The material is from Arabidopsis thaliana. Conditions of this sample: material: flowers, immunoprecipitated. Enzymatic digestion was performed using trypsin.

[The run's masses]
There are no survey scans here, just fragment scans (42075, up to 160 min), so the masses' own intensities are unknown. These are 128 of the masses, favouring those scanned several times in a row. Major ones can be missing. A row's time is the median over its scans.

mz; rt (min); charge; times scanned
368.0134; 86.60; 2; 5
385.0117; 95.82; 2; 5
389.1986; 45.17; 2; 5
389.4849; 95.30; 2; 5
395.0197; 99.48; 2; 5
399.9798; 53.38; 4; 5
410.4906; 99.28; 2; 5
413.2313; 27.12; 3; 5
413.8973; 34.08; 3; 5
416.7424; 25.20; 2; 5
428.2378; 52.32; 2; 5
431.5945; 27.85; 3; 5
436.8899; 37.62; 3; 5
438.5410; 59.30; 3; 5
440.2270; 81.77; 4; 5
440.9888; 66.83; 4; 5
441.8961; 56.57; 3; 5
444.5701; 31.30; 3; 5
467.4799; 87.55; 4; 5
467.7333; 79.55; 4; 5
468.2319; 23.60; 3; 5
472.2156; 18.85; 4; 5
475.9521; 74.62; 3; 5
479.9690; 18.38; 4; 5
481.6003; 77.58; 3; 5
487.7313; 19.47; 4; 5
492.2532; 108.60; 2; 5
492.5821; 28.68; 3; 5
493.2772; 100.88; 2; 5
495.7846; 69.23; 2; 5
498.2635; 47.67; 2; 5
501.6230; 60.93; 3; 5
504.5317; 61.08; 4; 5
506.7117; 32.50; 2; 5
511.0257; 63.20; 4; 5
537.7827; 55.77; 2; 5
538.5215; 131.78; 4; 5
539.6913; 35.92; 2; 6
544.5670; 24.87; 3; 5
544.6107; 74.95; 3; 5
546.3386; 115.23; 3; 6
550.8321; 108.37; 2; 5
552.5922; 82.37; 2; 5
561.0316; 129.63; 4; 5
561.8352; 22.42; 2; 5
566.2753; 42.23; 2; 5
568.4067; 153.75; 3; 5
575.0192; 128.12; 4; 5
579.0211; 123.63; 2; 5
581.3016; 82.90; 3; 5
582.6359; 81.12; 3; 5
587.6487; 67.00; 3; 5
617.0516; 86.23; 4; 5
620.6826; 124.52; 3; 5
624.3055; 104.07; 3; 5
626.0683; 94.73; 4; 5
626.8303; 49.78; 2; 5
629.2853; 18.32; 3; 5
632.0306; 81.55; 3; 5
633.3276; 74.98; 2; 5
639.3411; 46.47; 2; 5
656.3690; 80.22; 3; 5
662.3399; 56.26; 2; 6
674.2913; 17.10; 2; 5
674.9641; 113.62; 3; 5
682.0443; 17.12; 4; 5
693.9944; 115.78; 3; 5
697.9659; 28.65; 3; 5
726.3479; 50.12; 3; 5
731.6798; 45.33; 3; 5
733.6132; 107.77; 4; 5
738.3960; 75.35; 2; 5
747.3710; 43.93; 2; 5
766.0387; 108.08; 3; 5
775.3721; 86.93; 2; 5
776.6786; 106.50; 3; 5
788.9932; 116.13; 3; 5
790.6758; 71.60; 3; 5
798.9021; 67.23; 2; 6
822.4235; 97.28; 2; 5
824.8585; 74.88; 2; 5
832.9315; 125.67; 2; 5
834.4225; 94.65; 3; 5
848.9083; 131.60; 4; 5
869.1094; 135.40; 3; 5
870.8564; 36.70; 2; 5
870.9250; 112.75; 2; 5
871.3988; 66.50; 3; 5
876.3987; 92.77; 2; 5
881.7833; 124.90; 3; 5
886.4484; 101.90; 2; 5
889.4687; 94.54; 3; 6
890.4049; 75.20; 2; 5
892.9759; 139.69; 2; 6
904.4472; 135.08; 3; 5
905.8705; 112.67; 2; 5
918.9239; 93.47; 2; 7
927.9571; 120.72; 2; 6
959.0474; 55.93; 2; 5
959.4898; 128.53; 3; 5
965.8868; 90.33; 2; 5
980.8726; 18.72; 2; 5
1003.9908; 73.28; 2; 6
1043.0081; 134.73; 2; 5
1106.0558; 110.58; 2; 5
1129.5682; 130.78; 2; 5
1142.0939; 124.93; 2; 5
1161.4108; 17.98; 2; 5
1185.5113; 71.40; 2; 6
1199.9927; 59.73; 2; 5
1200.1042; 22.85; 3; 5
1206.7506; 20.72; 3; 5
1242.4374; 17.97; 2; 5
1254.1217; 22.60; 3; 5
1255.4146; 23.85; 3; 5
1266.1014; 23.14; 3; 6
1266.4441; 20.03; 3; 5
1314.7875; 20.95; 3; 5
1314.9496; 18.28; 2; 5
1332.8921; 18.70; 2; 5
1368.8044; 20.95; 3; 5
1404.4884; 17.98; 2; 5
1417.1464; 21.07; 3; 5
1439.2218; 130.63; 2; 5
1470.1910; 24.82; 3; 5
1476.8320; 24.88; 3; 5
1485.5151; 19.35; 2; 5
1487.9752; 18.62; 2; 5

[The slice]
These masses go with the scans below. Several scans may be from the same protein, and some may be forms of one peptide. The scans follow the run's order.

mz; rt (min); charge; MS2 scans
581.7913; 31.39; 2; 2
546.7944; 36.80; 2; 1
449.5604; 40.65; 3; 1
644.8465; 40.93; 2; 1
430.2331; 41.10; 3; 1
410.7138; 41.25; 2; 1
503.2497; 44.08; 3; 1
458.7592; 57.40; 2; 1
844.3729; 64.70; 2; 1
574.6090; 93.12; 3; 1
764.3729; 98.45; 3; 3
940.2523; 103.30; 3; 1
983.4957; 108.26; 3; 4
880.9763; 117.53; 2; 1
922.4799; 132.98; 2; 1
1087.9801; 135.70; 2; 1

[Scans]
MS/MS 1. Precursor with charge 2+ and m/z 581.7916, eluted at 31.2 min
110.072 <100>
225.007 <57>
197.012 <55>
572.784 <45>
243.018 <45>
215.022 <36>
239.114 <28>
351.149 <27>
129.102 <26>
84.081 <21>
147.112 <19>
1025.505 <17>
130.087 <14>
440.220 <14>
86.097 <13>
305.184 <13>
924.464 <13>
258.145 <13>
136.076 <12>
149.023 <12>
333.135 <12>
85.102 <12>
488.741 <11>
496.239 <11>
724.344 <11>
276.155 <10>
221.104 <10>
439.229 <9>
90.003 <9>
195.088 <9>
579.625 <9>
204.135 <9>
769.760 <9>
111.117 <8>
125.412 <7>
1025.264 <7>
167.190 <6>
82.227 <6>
Top hit: HTTVVEGYEK - confident
From: Dolichyl-diphosphooligosaccharide--protein glycosyltransferase subunit 1A (OST1A, Q9SFX3)
Peak labels: 84.08 [imm K-NH3] | 110.07 [imm H] | 129.10 [y1-H2O] | 130.09 [y1-NH3] | 136.08 [imm Y] | 147.11 [y1] | 221.10 [b2-H2O] | 239.11 [b2] | 258.15 [y2-H2O] | 276.16 [y2] | 439.23 [b4] | 496.24 [y4] | 572.78 [prec-H2O 2+] | 724.34 [y6] | 924.46 [y8] | 1025.51 [y9]

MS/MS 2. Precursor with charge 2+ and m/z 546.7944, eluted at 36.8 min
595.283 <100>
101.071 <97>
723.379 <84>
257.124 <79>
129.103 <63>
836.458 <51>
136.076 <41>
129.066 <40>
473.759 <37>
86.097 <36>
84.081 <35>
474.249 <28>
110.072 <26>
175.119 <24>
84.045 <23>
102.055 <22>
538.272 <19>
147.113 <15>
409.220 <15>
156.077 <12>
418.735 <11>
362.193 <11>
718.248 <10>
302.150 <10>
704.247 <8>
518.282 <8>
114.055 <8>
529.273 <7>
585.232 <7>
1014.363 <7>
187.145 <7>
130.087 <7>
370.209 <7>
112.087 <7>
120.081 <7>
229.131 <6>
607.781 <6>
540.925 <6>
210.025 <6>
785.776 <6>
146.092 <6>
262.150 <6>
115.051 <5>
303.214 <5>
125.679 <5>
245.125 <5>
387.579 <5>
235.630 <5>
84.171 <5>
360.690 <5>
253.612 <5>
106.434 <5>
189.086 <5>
Top hit: GAQLKGEFSR - confident
From: Dolichyl-diphosphooligosaccharide--protein glycosyltransferase subunit 1A (OST1A, Q9SFX3)
Peak labels: 84.05 [imm E-H2O] | 84.08 [imm K-NH3] | 86.10 [imm L/I] | 101.07 [a2] | 102.06 [imm E] | 112.09 [imm R-NH3] | 120.08 [imm F] | 129.07 [b2] | 175.12 [y1] | 229.13 [a3] | 245.13 [y2-NH3] | 257.12 [b3] | 262.15 [y2] | 362.19 [y6 2+] | 370.21 [b4] | 409.22 [y3] | 418.74 [y7 2+] | 473.76 [y8-H2O 2+] | 474.25 [y8-NH3 2+] | 518.28 [y9 2+] | 595.28 [y5] | 723.38 [y6] | 836.46 [y7]

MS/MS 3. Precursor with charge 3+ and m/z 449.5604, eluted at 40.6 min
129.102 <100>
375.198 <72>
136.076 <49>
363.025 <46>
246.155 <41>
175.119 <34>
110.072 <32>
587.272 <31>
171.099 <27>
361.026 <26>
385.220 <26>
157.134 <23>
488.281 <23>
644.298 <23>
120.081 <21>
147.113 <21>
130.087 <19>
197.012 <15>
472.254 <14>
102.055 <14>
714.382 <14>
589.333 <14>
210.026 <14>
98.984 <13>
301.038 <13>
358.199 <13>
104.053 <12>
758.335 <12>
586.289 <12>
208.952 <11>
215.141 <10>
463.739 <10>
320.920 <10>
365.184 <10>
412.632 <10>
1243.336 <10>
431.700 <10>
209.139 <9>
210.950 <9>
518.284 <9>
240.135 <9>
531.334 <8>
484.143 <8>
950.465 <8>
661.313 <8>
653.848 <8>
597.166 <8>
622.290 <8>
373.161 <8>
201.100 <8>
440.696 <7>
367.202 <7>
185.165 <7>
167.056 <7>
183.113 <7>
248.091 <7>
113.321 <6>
Top hit: RLDSN[Deamidated]GNTIEAR - fairly confident
From: Endoplasmic reticulum vesicle transporter protein (At1g36050, F4I1K2)
Peak labels: 102.06 [imm E] | 175.12 [y1] | 246.16 [y2] | 367.20 [b3-H2O] | 375.20 [y3] | 385.22 [b3] | 472.25 [b4] | 488.28 [y4] | 587.27 [b5] | 589.33 [y5] | 644.30 [b6] | 758.34 [b7]

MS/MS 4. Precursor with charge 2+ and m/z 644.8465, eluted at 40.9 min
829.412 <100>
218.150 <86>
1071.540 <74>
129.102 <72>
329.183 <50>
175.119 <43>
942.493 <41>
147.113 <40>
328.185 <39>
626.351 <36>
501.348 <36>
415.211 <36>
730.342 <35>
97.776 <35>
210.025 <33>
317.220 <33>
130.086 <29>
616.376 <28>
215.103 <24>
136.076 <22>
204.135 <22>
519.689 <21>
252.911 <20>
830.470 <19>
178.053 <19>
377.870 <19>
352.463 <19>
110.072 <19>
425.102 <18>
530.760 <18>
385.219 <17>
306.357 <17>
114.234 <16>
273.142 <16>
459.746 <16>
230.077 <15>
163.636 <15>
Top hit: RLDSSGNVIEAK - confident
From: a variant or close relative of Endoplasmic reticulum vesicle transporter protein (At1g36050, F4I1K2)
Peak labels: 129.10 [y1-H2O] | 130.09 [y1-NH3] | 147.11 [y1] | 218.15 [y2] | 329.18 [y3-H2O] | 385.22 [b3] | 415.21 [b8 2+] | 730.34 [b7] | 829.41 [b8] | 942.49 [b9] | 1071.54 [b10]

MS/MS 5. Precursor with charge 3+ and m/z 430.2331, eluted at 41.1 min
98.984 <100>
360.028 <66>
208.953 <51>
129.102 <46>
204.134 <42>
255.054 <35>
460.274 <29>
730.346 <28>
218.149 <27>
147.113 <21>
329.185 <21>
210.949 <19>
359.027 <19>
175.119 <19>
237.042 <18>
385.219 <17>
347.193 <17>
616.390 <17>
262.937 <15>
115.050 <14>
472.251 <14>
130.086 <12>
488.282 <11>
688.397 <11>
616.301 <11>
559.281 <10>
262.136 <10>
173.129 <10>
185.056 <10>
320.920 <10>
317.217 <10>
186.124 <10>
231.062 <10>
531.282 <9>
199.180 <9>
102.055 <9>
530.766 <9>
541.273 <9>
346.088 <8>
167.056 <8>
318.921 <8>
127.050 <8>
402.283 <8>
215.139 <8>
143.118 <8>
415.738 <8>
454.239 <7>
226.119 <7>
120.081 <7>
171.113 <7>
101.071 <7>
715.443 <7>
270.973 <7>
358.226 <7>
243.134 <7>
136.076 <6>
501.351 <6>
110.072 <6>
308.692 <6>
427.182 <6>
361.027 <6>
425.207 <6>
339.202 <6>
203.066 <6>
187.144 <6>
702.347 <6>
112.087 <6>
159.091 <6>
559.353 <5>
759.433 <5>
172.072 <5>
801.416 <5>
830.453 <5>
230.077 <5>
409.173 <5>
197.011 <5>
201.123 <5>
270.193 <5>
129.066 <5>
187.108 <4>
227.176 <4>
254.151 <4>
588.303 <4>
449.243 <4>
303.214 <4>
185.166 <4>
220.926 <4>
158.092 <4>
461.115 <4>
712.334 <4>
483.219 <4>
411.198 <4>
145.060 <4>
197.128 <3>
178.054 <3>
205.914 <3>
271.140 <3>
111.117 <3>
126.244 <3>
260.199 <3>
Same neutral mass as scan 4, at another charge and at about the same time. The peaks in common include scan 4's b3, b7, y1 and y2.
Top hit: RLDSSGNVIEAK - confident
From: a variant or close relative of Endoplasmic reticulum vesicle transporter protein (At1g36050, F4I1K2)
Peak labels: 102.06 [imm E] | 112.09 [imm R-NH3] | 129.10 [y1-H2O] | 130.09 [y1-NH3] | 147.11 [y1] | 201.12 [y2-NH3] | 218.15 [y2] | 270.19 [b2] | 271.14 [b5-H2O 2+] | 329.19 [y3-H2O] | 347.19 [y3] | 385.22 [b3] | 454.24 [b4-H2O] | 460.27 [y4] | 472.25 [b4] | 541.27 [b5-H2O] | 559.28 [b5] | 559.35 [y5] | 616.30 [b6] | 712.33 [b7-H2O] | 730.35 [b7]
Another precursor seems to contribute: GGDDDDVDVVKR, 3+, precursor 430.54. Ions: 115.05 [b2] | 175.12 [y1] | 230.08 [b3] | 303.21 [y2] | 402.28 [y3] | 501.35 [y4] | 715.44 [y6]

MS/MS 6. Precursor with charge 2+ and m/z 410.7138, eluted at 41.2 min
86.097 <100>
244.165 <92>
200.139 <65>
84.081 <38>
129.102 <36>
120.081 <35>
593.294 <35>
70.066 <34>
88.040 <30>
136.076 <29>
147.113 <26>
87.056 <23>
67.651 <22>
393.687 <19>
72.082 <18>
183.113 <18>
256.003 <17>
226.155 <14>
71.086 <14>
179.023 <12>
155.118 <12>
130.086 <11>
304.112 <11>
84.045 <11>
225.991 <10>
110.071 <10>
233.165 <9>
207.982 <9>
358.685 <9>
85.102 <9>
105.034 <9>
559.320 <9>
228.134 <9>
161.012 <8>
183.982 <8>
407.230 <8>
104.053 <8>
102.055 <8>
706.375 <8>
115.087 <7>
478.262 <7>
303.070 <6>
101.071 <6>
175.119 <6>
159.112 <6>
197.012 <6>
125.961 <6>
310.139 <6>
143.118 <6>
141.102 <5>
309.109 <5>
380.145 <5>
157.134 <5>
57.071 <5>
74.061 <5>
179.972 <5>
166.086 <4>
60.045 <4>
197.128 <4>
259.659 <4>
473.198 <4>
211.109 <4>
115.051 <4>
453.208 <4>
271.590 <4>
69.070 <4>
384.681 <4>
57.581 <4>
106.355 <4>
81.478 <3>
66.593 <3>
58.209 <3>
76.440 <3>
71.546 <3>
Top hit: NLDAYPK - confident
From: Endoplasmic reticulum vesicle transporter protein (At1g36050, F4I1K2)
Peak labels: 70.07 [imm P] | 84.08 [imm K-NH3] | 86.10 [imm L/I] | 87.06 [a1] | 88.04 [imm D] | 129.10 [y1-H2O] | 130.09 [y1-NH3] | 136.08 [imm Y] | 147.11 [y1] | 200.14 [a2] | 211.11 [b2-NH3] | 226.16 [y2-H2O] | 228.13 [b2] | 244.17 [y2] | 407.23 [y3] | 478.26 [y4] | 593.29 [y5] | 706.38 [y6]

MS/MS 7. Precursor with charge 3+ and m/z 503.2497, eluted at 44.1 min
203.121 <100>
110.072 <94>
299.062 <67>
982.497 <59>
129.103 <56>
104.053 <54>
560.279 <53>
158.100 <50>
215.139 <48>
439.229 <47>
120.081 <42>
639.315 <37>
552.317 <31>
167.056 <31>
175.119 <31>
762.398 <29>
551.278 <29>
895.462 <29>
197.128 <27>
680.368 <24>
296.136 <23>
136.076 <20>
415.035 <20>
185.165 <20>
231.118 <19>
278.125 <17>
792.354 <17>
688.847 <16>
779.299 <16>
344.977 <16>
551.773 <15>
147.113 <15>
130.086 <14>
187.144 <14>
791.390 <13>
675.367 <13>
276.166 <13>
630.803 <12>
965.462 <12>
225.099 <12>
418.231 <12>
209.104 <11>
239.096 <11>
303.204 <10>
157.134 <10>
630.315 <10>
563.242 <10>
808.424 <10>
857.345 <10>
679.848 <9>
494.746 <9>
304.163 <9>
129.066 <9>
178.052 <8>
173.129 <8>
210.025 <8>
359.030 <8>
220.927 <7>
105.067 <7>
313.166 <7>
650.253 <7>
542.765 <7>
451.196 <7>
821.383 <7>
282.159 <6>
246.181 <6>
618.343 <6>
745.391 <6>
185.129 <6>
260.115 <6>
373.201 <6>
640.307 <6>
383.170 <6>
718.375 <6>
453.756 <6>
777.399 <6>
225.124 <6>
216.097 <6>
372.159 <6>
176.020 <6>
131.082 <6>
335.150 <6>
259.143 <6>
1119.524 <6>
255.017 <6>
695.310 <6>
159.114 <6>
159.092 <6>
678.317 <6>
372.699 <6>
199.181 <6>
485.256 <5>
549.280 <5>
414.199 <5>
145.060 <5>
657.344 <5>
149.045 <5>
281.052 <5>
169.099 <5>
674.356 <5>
Top hit: MVSAHSSQQIYTR - confident
From: Small ribosomal subunit protein eS25y (RPS25B, Q9SIK2) (or a close relative)
Peak labels: 104.05 [imm M] | 110.07 [imm H] | 136.08 [imm Y] | 175.12 [y1] | 203.12 [a2] | 209.10 [int AH] | 216.10 [int SQ] | 225.10 [int HS] | 231.12 [b2] | 259.14 [y2-NH3] | 276.17 [y2] | 278.13 [int SAH-H2O] | 296.14 [int SAH] | 383.17 [int SAHS] | 439.23 [y3] | 551.28 [y9-H2O 2+] | 551.77 [y9-NH3 2+] | 552.32 [y4] | 560.28 [y9 2+] | 630.32 [y11-H2O 2+] | 630.80 [y11-NH3 2+] | 639.32 [y11 2+] | 679.85 [y12-H2O 2+] | 680.37 [y5] | 688.85 [y12 2+] | 791.39 [y6-NH3] | 808.42 [y6] | 895.46 [y7] | 965.46 [y8-NH3] | 982.50 [y8]

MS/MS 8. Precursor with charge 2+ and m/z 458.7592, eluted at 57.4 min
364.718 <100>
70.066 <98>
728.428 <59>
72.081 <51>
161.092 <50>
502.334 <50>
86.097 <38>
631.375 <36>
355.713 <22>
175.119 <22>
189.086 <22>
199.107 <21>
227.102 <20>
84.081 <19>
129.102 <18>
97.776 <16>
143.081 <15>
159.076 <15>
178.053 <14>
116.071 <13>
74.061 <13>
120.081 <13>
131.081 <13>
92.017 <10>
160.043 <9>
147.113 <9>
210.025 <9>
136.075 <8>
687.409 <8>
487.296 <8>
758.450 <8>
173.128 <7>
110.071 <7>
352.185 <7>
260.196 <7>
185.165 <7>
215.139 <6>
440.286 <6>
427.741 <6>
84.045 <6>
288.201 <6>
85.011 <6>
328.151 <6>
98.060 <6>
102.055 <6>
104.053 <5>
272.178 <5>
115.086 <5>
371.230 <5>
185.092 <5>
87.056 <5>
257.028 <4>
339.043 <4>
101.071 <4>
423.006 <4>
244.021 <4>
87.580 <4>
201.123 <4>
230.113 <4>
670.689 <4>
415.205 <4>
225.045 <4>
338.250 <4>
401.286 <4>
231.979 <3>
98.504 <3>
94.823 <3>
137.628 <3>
Top hit: TSPETILR - confident
From: Outer envelope protein 80, chloroplastic (OEP80, Q9C5J8)
Peak labels: 70.07 [imm P] | 74.06 [a1] | 84.05 [imm E-H2O] | 86.10 [imm L/I] | 102.06 [imm E] | 161.09 [a2] | 175.12 [y1] | 185.09 [int SP] | 189.09 [b2] | 199.11 [int PE-CO] | 215.14 [int TI] | 227.10 [int PE] | 288.20 [y2] | 328.15 [int PET] | 355.71 [y6-H2O 2+] | 364.72 [y6 2+] | 401.29 [y3] | 502.33 [y4] | 631.38 [y5] | 728.43 [y6]

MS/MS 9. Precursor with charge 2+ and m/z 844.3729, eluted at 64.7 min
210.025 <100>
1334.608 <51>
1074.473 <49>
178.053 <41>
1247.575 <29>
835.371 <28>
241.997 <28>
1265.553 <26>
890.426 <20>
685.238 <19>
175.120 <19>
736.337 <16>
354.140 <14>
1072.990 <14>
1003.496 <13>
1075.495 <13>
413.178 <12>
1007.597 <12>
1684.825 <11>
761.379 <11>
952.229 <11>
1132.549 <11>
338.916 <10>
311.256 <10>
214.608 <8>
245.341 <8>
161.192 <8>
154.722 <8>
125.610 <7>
Top hit: [Acetyl]-SSHSDEIEEEQISR - confident
From: Putative aquaporin NIP4-1 (NIP4-1, Q9FIZ9)
Peak labels: 175.12 [y1] | 354.14 [b3] | 685.24 [b6] | 736.34 [y12 2+] | 761.38 [y6] | 835.37 [prec-H2O 2+] | 890.43 [y7] | 1003.50 [y8] | 1132.55 [y9] | 1247.58 [y10] | 1334.61 [y11]

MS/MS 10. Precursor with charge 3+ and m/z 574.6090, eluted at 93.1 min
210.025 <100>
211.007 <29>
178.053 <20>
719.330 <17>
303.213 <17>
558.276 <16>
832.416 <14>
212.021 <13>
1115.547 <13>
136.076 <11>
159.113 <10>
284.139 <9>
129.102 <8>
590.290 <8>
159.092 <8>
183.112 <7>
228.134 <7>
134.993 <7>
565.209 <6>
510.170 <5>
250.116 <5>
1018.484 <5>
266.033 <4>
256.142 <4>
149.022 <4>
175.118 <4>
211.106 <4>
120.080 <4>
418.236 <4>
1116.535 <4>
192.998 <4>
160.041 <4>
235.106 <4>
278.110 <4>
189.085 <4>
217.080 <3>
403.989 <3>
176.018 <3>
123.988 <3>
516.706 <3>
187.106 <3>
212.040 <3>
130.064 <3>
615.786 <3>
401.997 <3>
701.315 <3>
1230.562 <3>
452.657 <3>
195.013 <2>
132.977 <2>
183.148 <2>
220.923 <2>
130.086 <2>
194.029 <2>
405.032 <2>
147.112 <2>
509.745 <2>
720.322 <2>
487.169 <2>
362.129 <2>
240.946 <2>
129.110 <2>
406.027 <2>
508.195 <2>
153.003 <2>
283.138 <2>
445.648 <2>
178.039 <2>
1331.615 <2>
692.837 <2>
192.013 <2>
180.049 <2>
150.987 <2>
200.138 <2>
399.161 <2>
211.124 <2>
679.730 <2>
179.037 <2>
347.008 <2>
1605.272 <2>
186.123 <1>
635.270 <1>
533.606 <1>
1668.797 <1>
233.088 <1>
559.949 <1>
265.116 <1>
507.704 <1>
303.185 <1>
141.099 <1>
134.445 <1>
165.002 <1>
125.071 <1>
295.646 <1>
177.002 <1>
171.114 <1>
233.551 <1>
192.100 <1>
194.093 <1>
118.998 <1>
Top hit: INYTDPWIEGDDKR - confident
From: Outer envelope protein 80, chloroplastic (OEP80, Q9C5J8)
Peak labels: 136.08 [imm Y] | 159.09 [imm W] | 175.12 [y1] | 200.14 [a2] | 211.11 [b2-NH3] | 228.13 [b2] | 295.65 [y5 2+] | 303.21 [y2] | 399.16 [int DPW] | 418.24 [y3] | 509.75 [y8 2+] | 558.28 [y9 2+] | 590.29 [y5] | 615.79 [y10 2+] | 701.32 [y6-H2O] | 719.33 [y6] | 832.42 [y7] | 1018.48 [y8] | 1115.55 [y9] | 1230.56 [y10] | 1331.62 [y11]

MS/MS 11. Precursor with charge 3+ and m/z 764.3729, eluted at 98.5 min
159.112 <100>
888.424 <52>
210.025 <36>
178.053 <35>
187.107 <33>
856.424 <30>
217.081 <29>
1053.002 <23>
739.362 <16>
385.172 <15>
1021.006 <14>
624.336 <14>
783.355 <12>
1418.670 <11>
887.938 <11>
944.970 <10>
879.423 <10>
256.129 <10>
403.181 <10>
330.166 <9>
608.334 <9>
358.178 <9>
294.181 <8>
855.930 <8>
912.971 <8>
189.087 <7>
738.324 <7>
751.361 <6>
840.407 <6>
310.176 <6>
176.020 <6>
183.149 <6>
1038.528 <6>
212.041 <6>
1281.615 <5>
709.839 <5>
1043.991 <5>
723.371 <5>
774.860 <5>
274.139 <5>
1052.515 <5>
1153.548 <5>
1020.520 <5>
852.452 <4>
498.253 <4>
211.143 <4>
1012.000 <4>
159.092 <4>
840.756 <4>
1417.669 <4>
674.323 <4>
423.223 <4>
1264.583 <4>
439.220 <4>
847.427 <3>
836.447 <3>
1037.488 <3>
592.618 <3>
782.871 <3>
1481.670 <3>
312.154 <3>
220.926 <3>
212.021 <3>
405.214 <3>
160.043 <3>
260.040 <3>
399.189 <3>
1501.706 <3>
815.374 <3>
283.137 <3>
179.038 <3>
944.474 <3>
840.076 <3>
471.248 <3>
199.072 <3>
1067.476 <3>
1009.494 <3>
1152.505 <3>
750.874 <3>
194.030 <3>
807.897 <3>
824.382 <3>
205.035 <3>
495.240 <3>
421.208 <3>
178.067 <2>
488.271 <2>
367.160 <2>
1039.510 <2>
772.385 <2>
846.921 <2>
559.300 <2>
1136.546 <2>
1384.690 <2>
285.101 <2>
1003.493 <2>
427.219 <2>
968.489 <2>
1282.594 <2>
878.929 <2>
Top hit: not identified

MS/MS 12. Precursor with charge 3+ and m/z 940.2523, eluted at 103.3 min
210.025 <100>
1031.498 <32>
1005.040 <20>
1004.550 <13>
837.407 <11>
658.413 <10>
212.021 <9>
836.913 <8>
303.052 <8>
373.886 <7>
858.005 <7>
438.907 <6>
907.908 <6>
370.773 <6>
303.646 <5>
Top hit: none found

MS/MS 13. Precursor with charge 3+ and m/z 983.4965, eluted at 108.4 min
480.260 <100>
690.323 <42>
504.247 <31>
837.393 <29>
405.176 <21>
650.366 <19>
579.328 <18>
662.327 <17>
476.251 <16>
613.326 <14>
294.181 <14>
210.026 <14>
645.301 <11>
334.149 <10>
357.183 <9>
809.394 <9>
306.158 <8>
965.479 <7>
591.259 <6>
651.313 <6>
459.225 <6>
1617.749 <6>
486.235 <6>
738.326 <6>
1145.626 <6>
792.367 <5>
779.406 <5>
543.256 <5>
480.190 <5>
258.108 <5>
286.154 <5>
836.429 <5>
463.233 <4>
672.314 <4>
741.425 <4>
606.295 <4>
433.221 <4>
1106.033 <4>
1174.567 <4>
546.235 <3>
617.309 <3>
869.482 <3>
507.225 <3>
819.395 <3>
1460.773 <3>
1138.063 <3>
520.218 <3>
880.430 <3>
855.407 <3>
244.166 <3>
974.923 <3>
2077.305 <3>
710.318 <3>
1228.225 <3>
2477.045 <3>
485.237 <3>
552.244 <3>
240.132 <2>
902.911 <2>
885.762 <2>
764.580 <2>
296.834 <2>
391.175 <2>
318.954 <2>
Top hit: not identified

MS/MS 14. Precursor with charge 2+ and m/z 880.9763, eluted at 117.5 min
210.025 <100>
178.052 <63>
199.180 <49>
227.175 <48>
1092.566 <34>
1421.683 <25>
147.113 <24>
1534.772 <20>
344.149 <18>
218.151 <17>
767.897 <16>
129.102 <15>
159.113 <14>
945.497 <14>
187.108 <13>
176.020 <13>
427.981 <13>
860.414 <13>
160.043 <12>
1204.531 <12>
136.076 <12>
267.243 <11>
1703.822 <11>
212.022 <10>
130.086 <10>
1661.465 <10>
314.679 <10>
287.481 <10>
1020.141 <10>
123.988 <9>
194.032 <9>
Top hit: LLLDDVFEQKNDIAK - fairly confident
From: Hypersensitive-induced response protein 1 (HIR1, Q9FM19)
Peak labels: 129.10 [y1-H2O] | 130.09 [y1-NH3] | 147.11 [y1] | 199.18 [a2] | 218.15 [y2] | 227.18 [b2] | 767.90 [y13 2+] | 945.50 [b8] | 1092.57 [y9] | 1421.68 [y12] | 1534.77 [y13]

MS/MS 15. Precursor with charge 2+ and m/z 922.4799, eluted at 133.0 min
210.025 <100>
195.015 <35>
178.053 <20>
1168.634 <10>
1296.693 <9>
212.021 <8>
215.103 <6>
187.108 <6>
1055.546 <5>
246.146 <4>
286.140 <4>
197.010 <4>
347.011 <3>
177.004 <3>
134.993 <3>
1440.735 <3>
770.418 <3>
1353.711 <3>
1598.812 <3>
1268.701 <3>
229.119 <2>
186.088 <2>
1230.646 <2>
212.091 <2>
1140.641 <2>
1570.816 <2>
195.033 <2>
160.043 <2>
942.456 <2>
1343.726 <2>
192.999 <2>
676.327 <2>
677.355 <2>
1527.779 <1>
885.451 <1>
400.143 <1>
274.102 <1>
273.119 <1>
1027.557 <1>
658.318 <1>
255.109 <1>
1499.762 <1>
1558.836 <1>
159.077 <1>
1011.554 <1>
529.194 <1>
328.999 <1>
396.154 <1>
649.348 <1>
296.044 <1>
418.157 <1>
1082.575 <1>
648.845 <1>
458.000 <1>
Top hit: DVASQIRDGLLQGSSANL - confident
From: Hypersensitive-induced response protein 1 (HIR1, Q9FM19)
Peak labels: 187.11 [a2] | 215.10 [b2] | 229.12 [y2-NH3] | 246.15 [y2] | 255.11 [int QGS-H2O] | 273.12 [int QGS] | 286.14 [b3] | 648.85 [b12 2+] | 649.35 [b12 2+ isotope] | 658.32 [y7-H2O] | 676.33 [y7] | 677.36 [b13 2+] | 770.42 [b7] | 885.45 [b8] | 942.46 [b9] | 1027.56 [a10] | 1055.55 [b10] | 1140.64 [a11] | 1168.63 [b11] | 1230.65 [y12] | 1268.70 [a12] | 1296.69 [b12] | 1343.73 [y13] | 1353.71 [b13] | 1440.74 [b14] | 1527.78 [b15] | 1558.84 [y15] | 1570.82 [a16] | 1598.81 [b16]

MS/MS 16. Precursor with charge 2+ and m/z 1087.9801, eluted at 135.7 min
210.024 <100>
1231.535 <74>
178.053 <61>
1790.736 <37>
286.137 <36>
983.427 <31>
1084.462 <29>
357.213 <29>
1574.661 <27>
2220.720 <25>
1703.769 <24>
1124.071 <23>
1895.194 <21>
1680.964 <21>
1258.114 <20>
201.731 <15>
Top hit: IGDVSEEDVFTDAVC[Carbamidomethyl]EFSR - fairly confident
From: Uncharacterized protein (AXX17_At4g16310, A0A178UZF5)
Peak labels: 286.14 [b3] | 983.43 [y8] | 1084.46 [y9] | 1231.54 [y10] | 1574.66 [y13] | 1790.74 [y15]

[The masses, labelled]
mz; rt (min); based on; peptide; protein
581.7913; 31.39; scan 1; HTTVVEGYEK; OST1A
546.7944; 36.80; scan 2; GAQLKGEFSR; OST1A
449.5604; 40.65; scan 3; RLDSN[Deamidated]GNTIEAR; Endoplasmic reticulum vesicle transporter protein (F4I1K2)
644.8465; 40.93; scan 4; RLDSSGNVIEAK; a variant or close relative of Endoplasmic reticulum vesicle transporter protein (F4I1K2)
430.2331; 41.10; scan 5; RLDSSGNVIEAK; a variant or close relative of Endoplasmic reticulum vesicle transporter protein (F4I1K2)
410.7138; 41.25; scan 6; NLDAYPK; Endoplasmic reticulum vesicle transporter protein (F4I1K2)
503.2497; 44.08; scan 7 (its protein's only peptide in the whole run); MVSAHSSQQIYTR; RPS25B (or a close relative) (rests on one peptide)
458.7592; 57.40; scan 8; TSPETILR; OEP80
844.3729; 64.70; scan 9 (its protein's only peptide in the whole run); [Acetyl]-SSHSDEIEEEQISR; NIP4-1 (rests on one peptide)
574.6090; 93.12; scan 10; INYTDPWIEGDDKR; OEP80
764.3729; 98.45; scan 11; unassigned; -
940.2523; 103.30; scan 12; unassigned; -
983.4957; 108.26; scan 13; unassigned; -
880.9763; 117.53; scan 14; LLLDDVFEQKNDIAK; HIR1
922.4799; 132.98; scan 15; DVASQIRDGLLQGSSANL; HIR1
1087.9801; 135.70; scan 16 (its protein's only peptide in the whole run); IGDVSEEDVFTDAVC[Carbamidomethyl]EFSR; Uncharacterized protein (A0A178UZF5) (rests on one peptide)

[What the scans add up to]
- Scans 1 and 2: 2 peptides of Dolichyl-diphosphooligosaccharide--protein glycosyltransferase subunit 1A (OST1A, Q9SFX3). These scans cover residues 253-262 and 570-579 of its 614 residues.
- Scans 3, 4, 5 and 6: 3 peptides of Endoplasmic reticulum vesicle transporter protein (At1g36050, F4I1K2) or of its close relatives.
- Scans 8 and 10: 2 peptides of Outer envelope protein 80, chloroplastic (OEP80, Q9C5J8). These scans cover residues 336-343 and 452-465 of its 732 residues.
- Scans 14 and 15: 2 peptides of Hypersensitive-induced response protein 1 (HIR1, Q9FM19). These scans cover residues 112-126 and 269-286 of its 286 residues.